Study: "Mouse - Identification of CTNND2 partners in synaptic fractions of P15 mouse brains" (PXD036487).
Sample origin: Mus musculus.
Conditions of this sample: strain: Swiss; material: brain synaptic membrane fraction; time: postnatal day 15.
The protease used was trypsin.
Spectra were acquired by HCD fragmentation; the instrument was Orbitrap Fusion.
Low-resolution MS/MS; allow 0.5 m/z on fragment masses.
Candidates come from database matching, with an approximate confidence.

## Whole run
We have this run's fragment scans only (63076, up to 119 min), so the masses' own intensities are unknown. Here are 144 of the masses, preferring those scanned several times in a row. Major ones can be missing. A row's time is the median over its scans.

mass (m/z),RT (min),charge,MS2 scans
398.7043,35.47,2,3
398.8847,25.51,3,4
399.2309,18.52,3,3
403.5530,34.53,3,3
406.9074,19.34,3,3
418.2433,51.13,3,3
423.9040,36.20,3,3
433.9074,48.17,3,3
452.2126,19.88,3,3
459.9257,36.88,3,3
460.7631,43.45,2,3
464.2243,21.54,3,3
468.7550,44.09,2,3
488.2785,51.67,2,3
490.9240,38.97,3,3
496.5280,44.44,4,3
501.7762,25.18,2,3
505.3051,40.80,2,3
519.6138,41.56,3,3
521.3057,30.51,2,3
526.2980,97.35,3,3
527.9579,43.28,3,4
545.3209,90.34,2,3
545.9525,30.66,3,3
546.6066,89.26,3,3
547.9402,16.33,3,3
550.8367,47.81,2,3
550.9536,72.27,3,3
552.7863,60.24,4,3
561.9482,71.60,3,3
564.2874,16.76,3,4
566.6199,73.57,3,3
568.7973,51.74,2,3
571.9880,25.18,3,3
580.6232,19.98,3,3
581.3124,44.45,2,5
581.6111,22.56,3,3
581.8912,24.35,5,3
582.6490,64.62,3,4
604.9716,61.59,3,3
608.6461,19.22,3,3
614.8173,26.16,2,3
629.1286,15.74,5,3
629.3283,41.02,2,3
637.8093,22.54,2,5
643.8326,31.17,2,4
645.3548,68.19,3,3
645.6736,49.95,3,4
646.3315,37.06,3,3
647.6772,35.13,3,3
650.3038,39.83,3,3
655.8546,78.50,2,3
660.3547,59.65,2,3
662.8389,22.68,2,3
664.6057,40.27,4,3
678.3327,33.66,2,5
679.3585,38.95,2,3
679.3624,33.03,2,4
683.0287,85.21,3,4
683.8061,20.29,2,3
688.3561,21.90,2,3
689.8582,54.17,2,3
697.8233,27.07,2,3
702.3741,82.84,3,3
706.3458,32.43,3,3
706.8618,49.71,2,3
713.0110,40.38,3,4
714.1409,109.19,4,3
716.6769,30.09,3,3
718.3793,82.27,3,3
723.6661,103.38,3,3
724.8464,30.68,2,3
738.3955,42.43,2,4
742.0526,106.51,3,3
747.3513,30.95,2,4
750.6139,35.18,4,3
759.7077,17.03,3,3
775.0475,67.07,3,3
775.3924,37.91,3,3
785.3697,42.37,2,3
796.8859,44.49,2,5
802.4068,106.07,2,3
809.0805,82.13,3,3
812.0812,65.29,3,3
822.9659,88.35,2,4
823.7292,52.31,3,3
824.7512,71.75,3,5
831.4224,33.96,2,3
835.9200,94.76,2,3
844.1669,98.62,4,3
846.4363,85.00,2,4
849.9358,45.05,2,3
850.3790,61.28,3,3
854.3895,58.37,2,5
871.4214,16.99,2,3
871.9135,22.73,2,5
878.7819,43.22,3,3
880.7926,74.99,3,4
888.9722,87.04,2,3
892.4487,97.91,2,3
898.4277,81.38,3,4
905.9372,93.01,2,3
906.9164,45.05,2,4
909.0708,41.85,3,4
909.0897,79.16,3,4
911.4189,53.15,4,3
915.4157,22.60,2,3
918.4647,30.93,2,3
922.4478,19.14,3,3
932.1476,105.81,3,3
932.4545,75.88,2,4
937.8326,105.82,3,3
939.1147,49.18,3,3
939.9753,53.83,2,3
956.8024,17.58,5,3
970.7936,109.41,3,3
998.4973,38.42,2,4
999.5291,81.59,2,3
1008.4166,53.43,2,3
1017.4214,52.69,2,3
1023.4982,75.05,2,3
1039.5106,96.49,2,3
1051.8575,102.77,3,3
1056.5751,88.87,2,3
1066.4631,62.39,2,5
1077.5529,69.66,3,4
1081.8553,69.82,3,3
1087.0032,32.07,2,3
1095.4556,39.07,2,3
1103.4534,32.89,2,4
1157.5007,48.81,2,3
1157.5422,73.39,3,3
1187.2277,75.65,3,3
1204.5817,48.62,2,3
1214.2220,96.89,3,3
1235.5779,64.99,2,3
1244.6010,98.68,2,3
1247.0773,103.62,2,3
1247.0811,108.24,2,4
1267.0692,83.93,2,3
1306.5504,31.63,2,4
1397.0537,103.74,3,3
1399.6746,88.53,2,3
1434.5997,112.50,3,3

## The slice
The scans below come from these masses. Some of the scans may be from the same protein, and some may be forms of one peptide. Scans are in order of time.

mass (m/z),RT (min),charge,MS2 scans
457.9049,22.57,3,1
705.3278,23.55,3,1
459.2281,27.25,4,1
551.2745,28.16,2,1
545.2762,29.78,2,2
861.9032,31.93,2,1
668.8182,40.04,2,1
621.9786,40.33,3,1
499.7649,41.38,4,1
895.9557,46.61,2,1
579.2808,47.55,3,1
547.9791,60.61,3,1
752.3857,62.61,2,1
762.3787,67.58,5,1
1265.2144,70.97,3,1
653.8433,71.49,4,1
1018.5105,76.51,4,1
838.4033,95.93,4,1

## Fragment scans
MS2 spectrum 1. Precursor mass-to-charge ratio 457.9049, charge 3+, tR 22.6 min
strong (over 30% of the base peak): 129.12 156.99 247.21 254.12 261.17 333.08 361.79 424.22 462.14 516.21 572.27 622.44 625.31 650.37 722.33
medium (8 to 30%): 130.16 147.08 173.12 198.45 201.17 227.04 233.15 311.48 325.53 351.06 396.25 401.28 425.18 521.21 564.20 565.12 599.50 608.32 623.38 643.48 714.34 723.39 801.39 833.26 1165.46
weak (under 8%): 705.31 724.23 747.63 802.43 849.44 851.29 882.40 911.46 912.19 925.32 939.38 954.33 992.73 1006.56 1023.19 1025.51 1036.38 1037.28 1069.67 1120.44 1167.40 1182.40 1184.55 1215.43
Leading candidate: GRPLPEPYEASR
Estimated confidence: near certain, 99%
Runners-up: none in contention
Peak annotations: [(156.99, "y1-H2O+"), (261.17, "b5++"), (325.53, "b6++"), (333.08, "y3+"), (361.79, "y6++"), (396.25, "a4+"), (424.22, "b4+"), (425.18, "b4+ M+1"), (462.14, "y4+"), (521.21, "b5+"), (599.50, "b11++"), (608.32, "y5-NH3+"), (625.31, "y5+"), (650.37, "b6+"), (705.31, "y6-NH3+"), (722.33, "y6+"), (723.39, "y6+ M+1"), (851.29, "y7+")]

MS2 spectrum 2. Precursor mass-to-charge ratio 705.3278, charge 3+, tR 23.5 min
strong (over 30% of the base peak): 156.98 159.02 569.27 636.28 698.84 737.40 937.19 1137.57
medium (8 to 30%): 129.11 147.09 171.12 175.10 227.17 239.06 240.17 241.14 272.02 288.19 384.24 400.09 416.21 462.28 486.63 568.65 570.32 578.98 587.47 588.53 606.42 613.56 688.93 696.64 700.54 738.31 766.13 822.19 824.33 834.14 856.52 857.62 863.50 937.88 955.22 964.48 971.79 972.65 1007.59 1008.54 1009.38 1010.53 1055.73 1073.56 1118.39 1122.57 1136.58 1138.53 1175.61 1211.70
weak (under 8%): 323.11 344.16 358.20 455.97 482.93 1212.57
Leading candidate: VATERAESCGNGNSTGYQIR picked at isotope +1
Estimated confidence: near certain, 98%
Runners-up: none in contention
Peak annotations: [(156.98, "y1-H2O+"), (171.12, "b2+"), (175.10, "y1+"), (272.02, "b3+"), (288.19, "y2+"), (416.21, "y3+"), (588.53, "b12++"), (636.28, "y5+"), (688.93, "b14++"), (698.84, "precursor-H2O+++"), (737.40, "y6+"), (738.31, "y6+ M+1"), (824.33, "y7+"), (971.79, "y18++"), (1007.59, "y19++"), (1118.39, "b11+"), (1175.61, "b12+")]

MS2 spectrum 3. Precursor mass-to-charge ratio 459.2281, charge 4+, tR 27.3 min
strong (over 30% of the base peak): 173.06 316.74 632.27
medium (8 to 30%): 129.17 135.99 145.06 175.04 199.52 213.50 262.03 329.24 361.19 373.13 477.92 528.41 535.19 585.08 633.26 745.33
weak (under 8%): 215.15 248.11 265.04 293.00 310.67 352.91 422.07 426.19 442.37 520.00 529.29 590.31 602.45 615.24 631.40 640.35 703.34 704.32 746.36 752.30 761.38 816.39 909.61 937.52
Leading candidate: GEAAAGIAGPGPVEAGCPGPR
Estimated confidence: very likely, 90%
Runners-up: none in contention
Peak annotations: [(175.04, "y1+"), (213.50, "y4++"), (265.04, "y5++"), (329.24, "y3+ or b4+"), (426.19, "y4+"), (640.35, "y7-NH3+")]

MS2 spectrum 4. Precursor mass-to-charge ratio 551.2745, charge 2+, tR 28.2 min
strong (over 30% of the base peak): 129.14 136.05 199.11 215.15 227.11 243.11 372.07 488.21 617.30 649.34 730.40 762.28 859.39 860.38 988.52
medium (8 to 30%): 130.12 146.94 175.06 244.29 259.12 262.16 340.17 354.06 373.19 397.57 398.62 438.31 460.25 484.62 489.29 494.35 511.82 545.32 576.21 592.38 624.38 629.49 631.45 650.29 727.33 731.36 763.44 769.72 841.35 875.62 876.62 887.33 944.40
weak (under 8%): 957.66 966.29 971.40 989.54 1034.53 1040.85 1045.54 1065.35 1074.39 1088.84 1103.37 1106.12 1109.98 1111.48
Leading candidate: LEELEPESR
Estimated confidence: near certain, 99%
Runners-up: none in contention
Peak annotations: [(175.06, "y1+"), (215.15, "a2+"), (243.11, "b2+"), (262.16, "y2+"), (354.06, "b3-H2O+"), (372.07, "b3+"), (488.21, "y4+"), (489.29, "y4+ M+1"), (617.30, "y5+"), (730.40, "y6+"), (731.36, "y6+ M+1"), (841.35, "y7-H2O+"), (859.39, "y7+"), (860.38, "y7+ M+1"), (971.40, "y8-NH3+"), (988.52, "y8+"), (989.54, "y8+ M+1")]

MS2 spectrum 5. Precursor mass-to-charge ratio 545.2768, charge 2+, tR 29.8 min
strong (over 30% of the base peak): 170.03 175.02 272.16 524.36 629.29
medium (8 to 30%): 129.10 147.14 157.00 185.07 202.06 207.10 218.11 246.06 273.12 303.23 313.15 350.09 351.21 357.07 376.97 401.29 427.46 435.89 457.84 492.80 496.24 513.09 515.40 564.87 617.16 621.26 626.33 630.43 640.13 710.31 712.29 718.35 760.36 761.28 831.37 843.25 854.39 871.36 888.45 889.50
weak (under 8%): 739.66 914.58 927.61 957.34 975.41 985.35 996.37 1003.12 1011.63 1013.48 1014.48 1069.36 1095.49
Leading candidate: SNQMNNILR
Estimated confidence: near certain, 99%
Runners-up: none in contention
Peak annotations: [(157.00, "y1-H2O+"), (175.02, "y1+"), (185.07, "b2-NH3+"), (202.06, "b2+"), (313.15, "b3-NH3+"), (401.29, "y3+"), (515.40, "y4+"), (629.29, "y5+"), (630.43, "y5+ M+1"), (760.36, "y6+"), (761.28, "y6+ M+1"), (888.45, "y7+"), (889.50, "y7+ M+1"), (985.35, "y8-NH3+")]

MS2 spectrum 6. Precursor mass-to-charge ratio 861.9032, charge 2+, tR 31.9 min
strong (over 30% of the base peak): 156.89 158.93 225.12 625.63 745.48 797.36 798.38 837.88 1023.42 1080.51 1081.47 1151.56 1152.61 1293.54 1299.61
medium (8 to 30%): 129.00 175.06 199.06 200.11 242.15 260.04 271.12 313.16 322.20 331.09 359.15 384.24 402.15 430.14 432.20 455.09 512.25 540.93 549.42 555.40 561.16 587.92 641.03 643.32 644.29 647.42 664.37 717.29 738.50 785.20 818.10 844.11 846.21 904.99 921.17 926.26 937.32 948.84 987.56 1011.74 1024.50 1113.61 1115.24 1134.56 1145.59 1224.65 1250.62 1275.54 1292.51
Leading candidate: SDGAAAVAGPGPEGPAGADR
Estimated confidence: near certain, 99%
Runners-up: none in contention
Peak annotations: [(175.06, "y1+ or a2+"), (242.15, "b3-H2O+"), (260.04, "b3+"), (313.16, "b4-H2O+"), (331.09, "b4+"), (384.24, "b5-H2O+"), (402.15, "b5+"), (455.09, "b6-H2O+"), (512.25, "y11++"), (540.93, "y12++"), (625.63, "y14++"), (643.32, "y7+ or b8+"), (797.36, "b10+"), (1023.42, "y11+"), (1080.51, "y12+"), (1081.47, "y12+ M+1"), (1134.56, "y13-NH3+"), (1151.56, "y13+"), (1152.61, "y13+ M+1"), (1250.62, "y14+")]

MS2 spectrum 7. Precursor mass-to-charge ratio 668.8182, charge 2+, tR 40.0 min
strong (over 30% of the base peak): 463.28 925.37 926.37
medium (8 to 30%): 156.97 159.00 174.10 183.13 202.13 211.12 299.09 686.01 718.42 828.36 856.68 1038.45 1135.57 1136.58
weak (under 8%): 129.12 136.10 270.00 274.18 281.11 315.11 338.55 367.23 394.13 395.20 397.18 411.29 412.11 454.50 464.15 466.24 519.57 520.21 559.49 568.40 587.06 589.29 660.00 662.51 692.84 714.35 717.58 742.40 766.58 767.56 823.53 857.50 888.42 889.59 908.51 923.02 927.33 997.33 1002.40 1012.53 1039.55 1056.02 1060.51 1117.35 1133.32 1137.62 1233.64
Leading candidate: NSPLPNCTYATR
Estimated confidence: very likely, 90%
Runners-up: none in contention
Peak annotations: [(136.10, "imm. Y"), (156.97, "y1-H2O+"), (174.10, "a2+"), (202.13, "b2+"), (281.11, "b3-H2O+"), (299.09, "b3+"), (394.13, "b4-H2O+"), (463.28, "y8++"), (568.40, "y10++"), (714.35, "y6+"), (828.36, "y7+"), (925.37, "y8+"), (926.37, "y8+ M+1"), (1038.45, "y9+"), (1039.55, "y9+ M+1"), (1135.57, "y10+"), (1136.58, "y10+ M+1")]

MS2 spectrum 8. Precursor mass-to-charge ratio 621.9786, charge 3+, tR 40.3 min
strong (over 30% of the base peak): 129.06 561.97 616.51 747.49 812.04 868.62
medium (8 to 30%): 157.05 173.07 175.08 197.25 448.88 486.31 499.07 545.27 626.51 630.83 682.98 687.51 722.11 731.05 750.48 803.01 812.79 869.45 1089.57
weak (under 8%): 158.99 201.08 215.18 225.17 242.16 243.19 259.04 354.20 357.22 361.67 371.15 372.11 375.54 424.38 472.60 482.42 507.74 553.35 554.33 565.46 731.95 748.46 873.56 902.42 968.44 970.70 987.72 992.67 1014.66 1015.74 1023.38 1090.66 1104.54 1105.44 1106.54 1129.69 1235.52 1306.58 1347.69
Leading candidate: KLEELEPESREYWR
Estimated confidence: near certain, 99%
Runners-up: none in contention
Peak annotations: [(157.05, "y1-H2O+"), (158.99, "imm. W"), (175.08, "y1+"), (225.17, "b2-NH3+"), (242.16, "b2+"), (354.20, "b3-NH3+"), (371.15, "b3+"), (448.88, "y6++"), (499.07, "y11+++"), (561.97, "y8++"), (626.51, "y9++"), (682.98, "y10++"), (747.49, "y11++"), (803.01, "y12-H2O++"), (812.04, "y12++"), (868.62, "y13++"), (968.44, "b8+"), (1105.44, "y8-NH3+")]

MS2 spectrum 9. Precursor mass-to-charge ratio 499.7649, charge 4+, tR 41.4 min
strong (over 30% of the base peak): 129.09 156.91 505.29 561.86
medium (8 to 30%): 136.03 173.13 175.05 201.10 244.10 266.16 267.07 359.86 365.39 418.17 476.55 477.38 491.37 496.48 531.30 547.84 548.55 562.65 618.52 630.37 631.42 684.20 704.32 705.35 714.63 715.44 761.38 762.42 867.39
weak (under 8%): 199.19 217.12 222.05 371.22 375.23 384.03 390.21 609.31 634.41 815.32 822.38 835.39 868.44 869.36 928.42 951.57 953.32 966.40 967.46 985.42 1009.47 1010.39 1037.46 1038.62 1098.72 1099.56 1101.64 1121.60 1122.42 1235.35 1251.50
Leading candidate: HGAEDRTQNIIMVLKDR
Estimated confidence: near certain, 99%
Runners-up: none in contention
Peak annotations: [(175.05, "y1+"), (266.16, "b3+ or y4++"), (384.03, "b7++"), (418.17, "y3+"), (496.48, "y12+++ or b9-H2O++"), (505.29, "b9++"), (531.30, "y4+"), (561.86, "b10++"), (609.31, "b11-H2O++"), (618.52, "b11++"), (630.37, "y5+"), (684.20, "b12++"), (761.38, "y6+"), (762.42, "y6+ M+1"), (1009.47, "b9+"), (1010.39, "b9+ M+1"), (1101.64, "y9+")]

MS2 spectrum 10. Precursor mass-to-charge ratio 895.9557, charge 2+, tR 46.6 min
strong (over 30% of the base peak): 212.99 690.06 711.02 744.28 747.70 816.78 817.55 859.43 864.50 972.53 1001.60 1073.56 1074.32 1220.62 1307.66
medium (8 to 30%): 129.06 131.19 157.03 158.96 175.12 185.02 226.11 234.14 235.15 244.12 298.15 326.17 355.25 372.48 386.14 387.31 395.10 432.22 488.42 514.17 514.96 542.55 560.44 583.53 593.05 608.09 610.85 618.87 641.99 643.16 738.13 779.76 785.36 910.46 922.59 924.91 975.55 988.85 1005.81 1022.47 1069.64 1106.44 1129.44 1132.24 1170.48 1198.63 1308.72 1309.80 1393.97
Leading candidate: SAPDISFTIDANKQQR
Estimated confidence: near certain, 99%
Runners-up: none in contention
Peak annotations: [(131.19, "a2+"), (157.03, "y1-H2O+"), (158.96, "b2+"), (175.12, "y1+"), (610.85, "y10++"), (711.02, "y12++"), (744.28, "y6+"), (816.78, "y14++"), (859.43, "y7+"), (972.53, "y8+"), (1073.56, "y9+"), (1220.62, "y10+"), (1307.66, "y11+"), (1308.72, "y11+ M+1")]

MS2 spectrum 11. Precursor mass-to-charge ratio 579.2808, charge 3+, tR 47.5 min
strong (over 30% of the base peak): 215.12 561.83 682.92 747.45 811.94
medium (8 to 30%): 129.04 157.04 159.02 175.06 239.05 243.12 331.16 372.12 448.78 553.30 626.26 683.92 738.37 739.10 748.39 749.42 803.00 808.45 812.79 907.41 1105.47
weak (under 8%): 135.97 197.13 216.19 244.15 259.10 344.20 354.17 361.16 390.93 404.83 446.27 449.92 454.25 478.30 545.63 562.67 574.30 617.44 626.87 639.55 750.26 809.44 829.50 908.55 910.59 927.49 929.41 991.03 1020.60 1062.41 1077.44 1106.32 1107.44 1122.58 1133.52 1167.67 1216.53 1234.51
Compared with scan 8, this peptide measures about 128.09 Da lighter. Shared peaks include that scan's y1+, y6++, y8++, y9++, y10++, y11++ and y12++. Moved by the same mass: scan 8's b3+ to 243.12 (b2+ here).
Leading candidate: LEELEPESREYWR
Estimated confidence: near certain, 99%
Runners-up: none in contention
Peak annotations: [(135.97, "imm. Y"), (157.04, "y1-H2O+"), (159.02, "imm. W"), (175.06, "y1+"), (215.12, "a2+"), (243.12, "b2+"), (354.17, "b3-H2O+"), (361.16, "y2+"), (372.12, "b3+"), (448.78, "y6++"), (561.83, "y8++"), (617.44, "y9-H2O++"), (626.26, "y9++"), (682.92, "y10++"), (738.37, "y11-H2O++"), (747.45, "y11++"), (803.00, "y12-H2O++"), (811.94, "y12++"), (927.49, "b8+"), (1105.47, "y8-NH3+"), (1106.32, "y8-NH3+ M+1"), (1122.58, "y8+")]

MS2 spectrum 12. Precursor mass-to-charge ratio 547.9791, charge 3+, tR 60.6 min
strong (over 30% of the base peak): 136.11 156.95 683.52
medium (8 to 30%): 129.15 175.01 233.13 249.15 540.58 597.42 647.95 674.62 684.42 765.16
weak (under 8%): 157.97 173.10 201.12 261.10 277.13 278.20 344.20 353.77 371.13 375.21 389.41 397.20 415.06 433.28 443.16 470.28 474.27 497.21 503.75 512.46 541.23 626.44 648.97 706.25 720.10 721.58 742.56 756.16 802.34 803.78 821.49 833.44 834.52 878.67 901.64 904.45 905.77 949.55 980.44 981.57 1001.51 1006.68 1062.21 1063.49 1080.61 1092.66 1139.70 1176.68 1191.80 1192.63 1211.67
Leading candidate: LYATLGPNWRVPVR
Estimated confidence: near certain, 99%
Runners-up: none in contention
Peak annotations: [(136.11, "imm. Y"), (156.95, "y1-H2O+"), (175.01, "y1+"), (249.15, "a2+"), (277.13, "b2+"), (371.13, "y3+"), (470.28, "y4+"), (512.46, "y8++"), (540.58, "y9++"), (597.42, "y10++"), (626.44, "y5+"), (647.95, "y11++"), (674.62, "y12-H2O++"), (683.52, "y12++"), (765.16, "y13++"), (1080.61, "y9+")]

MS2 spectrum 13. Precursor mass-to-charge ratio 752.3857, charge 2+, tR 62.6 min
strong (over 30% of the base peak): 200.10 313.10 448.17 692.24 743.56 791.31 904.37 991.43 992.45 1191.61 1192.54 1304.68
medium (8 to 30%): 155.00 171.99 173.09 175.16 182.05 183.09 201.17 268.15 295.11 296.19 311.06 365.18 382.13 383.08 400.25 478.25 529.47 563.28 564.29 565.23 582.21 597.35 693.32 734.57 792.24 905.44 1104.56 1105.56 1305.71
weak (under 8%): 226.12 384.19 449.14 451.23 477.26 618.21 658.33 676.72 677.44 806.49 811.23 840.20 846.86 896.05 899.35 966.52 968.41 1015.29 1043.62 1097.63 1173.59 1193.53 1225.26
Leading candidate: QAISLSLVEDGSER
Estimated confidence: near certain, 99%
Runners-up: none in contention
Peak annotations: [(171.99, "a2+"), (175.16, "y1+"), (182.05, "b2-H2O+"), (200.10, "b2+"), (295.11, "b3-H2O+"), (296.19, "b3-NH3+"), (313.10, "b3+"), (382.13, "b4-H2O+"), (383.08, "b4-NH3+"), (384.19, "b4-NH3+ M+1"), (400.25, "b4+"), (448.17, "y4+"), (449.14, "y4+ M+1"), (563.28, "y5+"), (582.21, "b6-H2O+"), (692.24, "y6+"), (693.32, "y6+ M+1"), (743.56, "precursor-H2O++"), (791.31, "y7+"), (792.24, "y7+ M+1"), (904.37, "y8+"), (905.44, "y8+ M+1"), (991.43, "y9+"), (992.45, "y9+ M+1"), (1104.56, "y10+"), (1105.56, "y10+ M+1"), (1173.59, "y11-H2O+"), (1191.61, "y11+"), (1192.54, "y11+ M+1"), (1304.68, "y12+"), (1305.71, "y12+ M+1")]

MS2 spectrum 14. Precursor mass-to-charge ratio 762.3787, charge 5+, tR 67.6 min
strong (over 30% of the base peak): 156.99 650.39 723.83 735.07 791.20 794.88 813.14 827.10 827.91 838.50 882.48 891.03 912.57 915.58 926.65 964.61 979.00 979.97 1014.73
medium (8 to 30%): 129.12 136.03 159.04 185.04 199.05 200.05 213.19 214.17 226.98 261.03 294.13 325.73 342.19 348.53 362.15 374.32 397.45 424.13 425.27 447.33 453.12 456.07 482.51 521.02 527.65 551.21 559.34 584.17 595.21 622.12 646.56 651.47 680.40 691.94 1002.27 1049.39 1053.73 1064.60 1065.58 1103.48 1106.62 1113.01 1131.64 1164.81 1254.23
Against scan 1, the neutral mass is about 2436.16 Da heavier. Recurring here: that scan's b4+, b6+ and b6++.
Leading candidate: GRPLPEPYEASRDLAQAPDMQGGHAVLIASEEQFK
Estimated confidence: near certain, 99%
Runners-up: none in contention
Peak annotations: [(129.12, "y1-H2O+"), (136.03, "imm. Y"), (214.17, "b2+"), (294.13, "y2+"), (325.73, "b6++"), (374.32, "b7++"), (424.13, "b4+"), (456.07, "b8++"), (551.21, "y4+"), (650.39, "b6+"), (651.47, "b6+ M+1"), (680.40, "y5+"), (735.07, "b13++"), (827.10, "b15++"), (838.50, "y7+"), (882.48, "b25+++ or a8+"), (891.03, "b16++"), (915.58, "b26+++"), (926.65, "b17++"), (979.00, "y18++"), (1014.73, "y19++"), (1053.73, "y29+++"), (1064.60, "y9+"), (1065.58, "y9+ M+1")]

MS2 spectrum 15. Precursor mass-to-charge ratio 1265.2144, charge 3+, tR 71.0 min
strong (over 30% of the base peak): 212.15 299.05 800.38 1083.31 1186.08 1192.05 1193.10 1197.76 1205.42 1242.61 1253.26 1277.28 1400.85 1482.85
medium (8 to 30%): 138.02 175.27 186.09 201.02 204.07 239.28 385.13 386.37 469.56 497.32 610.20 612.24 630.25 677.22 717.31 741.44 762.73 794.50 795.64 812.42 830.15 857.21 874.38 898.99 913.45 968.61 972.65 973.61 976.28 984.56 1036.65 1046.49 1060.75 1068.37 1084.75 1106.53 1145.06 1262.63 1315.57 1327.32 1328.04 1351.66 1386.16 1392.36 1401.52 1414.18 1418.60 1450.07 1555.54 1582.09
Leading candidate: SDPNSESLYFEDEDGFQELSENGNSKDENIQQK picked at isotope +1
Estimated confidence: very likely, 85%
Runners-up: anything else [long shot, 15%]
Peak annotations: [(138.02, "y2++"), (385.13, "y3-H2O+"), (497.32, "b9++"), (612.24, "b6-H2O+ or y5-H2O+"), (630.25, "b6+ or y5+"), (717.31, "b7+"), (741.44, "y6-H2O+"), (812.42, "b8-H2O+"), (830.15, "b8+"), (874.38, "y7+"), (984.56, "y8-H2O+"), (1036.65, "b18-H2O++"), (1083.31, "y19++"), (1197.76, "y31+++"), (1205.42, "y21++"), (1242.61, "y11-H2O+"), (1262.63, "y22++"), (1327.32, "y23++"), (1400.85, "y24++"), (1582.09, "b28++ or y27++")]

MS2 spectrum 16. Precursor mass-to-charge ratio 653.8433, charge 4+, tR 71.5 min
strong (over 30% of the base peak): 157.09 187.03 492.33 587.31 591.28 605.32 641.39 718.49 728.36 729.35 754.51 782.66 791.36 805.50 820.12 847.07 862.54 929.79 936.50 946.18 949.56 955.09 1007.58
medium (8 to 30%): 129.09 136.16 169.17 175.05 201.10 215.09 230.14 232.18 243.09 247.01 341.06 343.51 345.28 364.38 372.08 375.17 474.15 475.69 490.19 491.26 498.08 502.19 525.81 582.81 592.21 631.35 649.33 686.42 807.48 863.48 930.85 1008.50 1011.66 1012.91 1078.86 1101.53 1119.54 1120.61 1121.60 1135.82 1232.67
Leading candidate: ELRLEIPVSRLEQEESLTDAER
Estimated confidence: near certain, 99%
Runners-up: none in contention
Peak annotations: [(157.09, "y1-H2O+"), (175.05, "y1+"), (215.09, "a2+"), (243.09, "b2+"), (375.17, "y3+"), (490.19, "y4+"), (591.28, "y5+"), (592.21, "y5+ M+1"), (641.39, "b5+"), (649.33, "precursor-H2O++++"), (686.42, "y6-H2O+"), (718.49, "b12++"), (754.51, "b6+"), (782.66, "b13++"), (791.36, "y7+"), (847.07, "b14++"), (929.79, "y16++"), (946.18, "b16-H2O++"), (955.09, "b16++"), (1011.66, "b17++"), (1119.54, "b19++")]

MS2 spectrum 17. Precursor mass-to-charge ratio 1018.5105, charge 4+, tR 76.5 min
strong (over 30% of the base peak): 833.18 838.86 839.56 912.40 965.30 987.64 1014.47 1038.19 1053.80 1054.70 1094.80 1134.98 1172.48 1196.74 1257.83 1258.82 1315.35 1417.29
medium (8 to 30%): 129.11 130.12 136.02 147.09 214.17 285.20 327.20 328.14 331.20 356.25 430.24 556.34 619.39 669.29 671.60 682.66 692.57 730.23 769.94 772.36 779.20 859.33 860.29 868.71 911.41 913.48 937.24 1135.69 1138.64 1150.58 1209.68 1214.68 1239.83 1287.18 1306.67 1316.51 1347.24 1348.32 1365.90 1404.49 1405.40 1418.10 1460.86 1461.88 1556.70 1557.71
Leading candidate: GGVAAEALKDPEVCTDPTQLTTHAMGVNIYKEGQDVALK picked at isotope +1
Estimated confidence: near certain, 98%
Runners-up: none in contention
Peak annotations: [(129.11, "y1-H2O+"), (136.02, "imm. Y"), (147.09, "y1+"), (214.17, "b3+"), (285.20, "b4+"), (331.20, "y3+"), (356.25, "b5+"), (430.24, "y4+"), (556.34, "b7+"), (619.39, "b13++"), (669.29, "b8+"), (692.57, "y19+++"), (730.23, "y7+ or y20+++"), (779.20, "b16++ or b23+++"), (833.18, "y15++"), (838.86, "y23+++"), (859.33, "y8+"), (868.71, "y16++"), (912.40, "b10+"), (913.48, "b10+ M+1"), (937.24, "y17++"), (987.64, "y9+"), (1038.19, "y19++"), (1053.80, "y29+++"), (1094.80, "y20++"), (1134.98, "y31+++"), (1138.64, "b12+"), (1150.58, "y10+"), (1172.48, "y32+++"), (1257.83, "y23++"), (1315.35, "y24++"), (1347.24, "b27++"), (1365.90, "y25++"), (1404.49, "b28++"), (1417.29, "y26++"), (1460.86, "b29++"), (1556.70, "b16+"), (1557.71, "b16+ M+1")]

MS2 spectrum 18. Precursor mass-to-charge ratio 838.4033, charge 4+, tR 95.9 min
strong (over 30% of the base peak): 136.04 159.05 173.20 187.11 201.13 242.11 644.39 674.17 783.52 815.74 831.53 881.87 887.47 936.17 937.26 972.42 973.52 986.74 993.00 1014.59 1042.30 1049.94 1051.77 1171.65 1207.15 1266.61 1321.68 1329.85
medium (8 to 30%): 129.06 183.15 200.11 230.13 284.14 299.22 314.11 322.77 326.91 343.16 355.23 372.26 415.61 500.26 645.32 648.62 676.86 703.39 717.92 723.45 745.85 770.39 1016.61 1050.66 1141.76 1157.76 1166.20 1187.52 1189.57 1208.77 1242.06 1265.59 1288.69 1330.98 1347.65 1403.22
Leading candidate: LSTAGLFQTDCEHADSLAQAVEDDWPPFRK picked at isotope +3
Estimated confidence: very likely, 85%
Runners-up: anything else [long shot, 15%]
Peak annotations: [(129.06, "y1-H2O+"), (159.05, "imm. W"), (173.20, "a2+"), (183.15, "b2-H2O+"), (201.13, "b2+"), (284.14, "b3-H2O+"), (322.77, "y5++"), (355.23, "b4-H2O+"), (644.39, "y5+"), (645.32, "y5+ M+1"), (936.17, "y24+++"), (1016.61, "b10-H2O+ or y27+++"), (1049.94, "y28+++"), (1157.76, "y20++"), (1189.57, "y9+"), (1265.59, "y22++"), (1266.61, "b12+"), (1288.69, "y10+"), (1329.85, "y23++"), (1403.22, "y24++")]

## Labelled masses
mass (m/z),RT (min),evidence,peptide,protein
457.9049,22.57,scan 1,GRPLPEPYEASR,Llgl1
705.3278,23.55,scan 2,VATERAESCGNGNSTGYQIR picked at isotope +1,Dhx36
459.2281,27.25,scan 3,GEAAAGIAGPGPVEAGCPGPR,Xkr7
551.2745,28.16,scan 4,LEELEPESR,Mrpl54
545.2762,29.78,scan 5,SNQMNNILR,Ralgps1
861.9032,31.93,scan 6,SDGAAAVAGPGPEGPAGADR,Xkr7
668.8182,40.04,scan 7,NSPLPNCTYATR,Tjap1
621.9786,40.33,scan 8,KLEELEPESREYWR,Mrpl54
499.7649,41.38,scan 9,HGAEDRTQNIIMVLKDR,Unc13a
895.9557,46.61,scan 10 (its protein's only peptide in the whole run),SAPDISFTIDANKQQR,Dtna (rests on one peptide)
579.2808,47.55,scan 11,LEELEPESREYWR,Mrpl54
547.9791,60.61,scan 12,LYATLGPNWRVPVR,Ralgps1
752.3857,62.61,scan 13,QAISLSLVEDGSER,Tjap1
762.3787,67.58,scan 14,GRPLPEPYEASRDLAQAPDMQGGHAVLIASEEQFK,Llgl1
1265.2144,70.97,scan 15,SDPNSESLYFEDEDGFQELSENGNSKDENIQQK picked at isotope +1,Secisbp2l
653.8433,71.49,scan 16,ELRLEIPVSRLEQEESLTDAER,Tjap1
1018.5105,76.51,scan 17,GGVAAEALKDPEVCTDPTQLTTHAMGVNIYKEGQDVALK picked at isotope +1,Mrpl54
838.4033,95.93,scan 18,LSTAGLFQTDCEHADSLAQAVEDDWPPFRK picked at isotope +3,Llgl1

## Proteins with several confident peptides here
- Scans 1, 14 and 18: 3 peptides of Lethal(2) giant larvae protein homolog 1 (Llgl1, Q80Y17). These scans cover residues 472-501 and 799-833 of its 1036 residues.
- Scans 3 and 6: 2 peptides of XK-related protein 7 (Xkr7, Q5GH64). These scans cover residues 5-24 and 31-51 of its 580 residues.
- Scans 4, 8, 11 and 17: 4 peptides of Large ribosomal subunit protein mL54 (Mrpl54, Q9CPW3). These scans cover residues 46-84 and 103-116 of its 135 residues.
- Scans 5 and 12: 2 peptides of Ras-specific guanine nucleotide-releasing factor RalGPS1 (Ralgps1, A2AR50). These scans cover residues 230-238 and 420-433 of its 585 residues.
- Scans 7, 13 and 16: 3 peptides of Tight junction-associated protein 1 (Tjap1, Q9DCD5). These scans cover residues 20-41 and 339-364 of its 549 residues.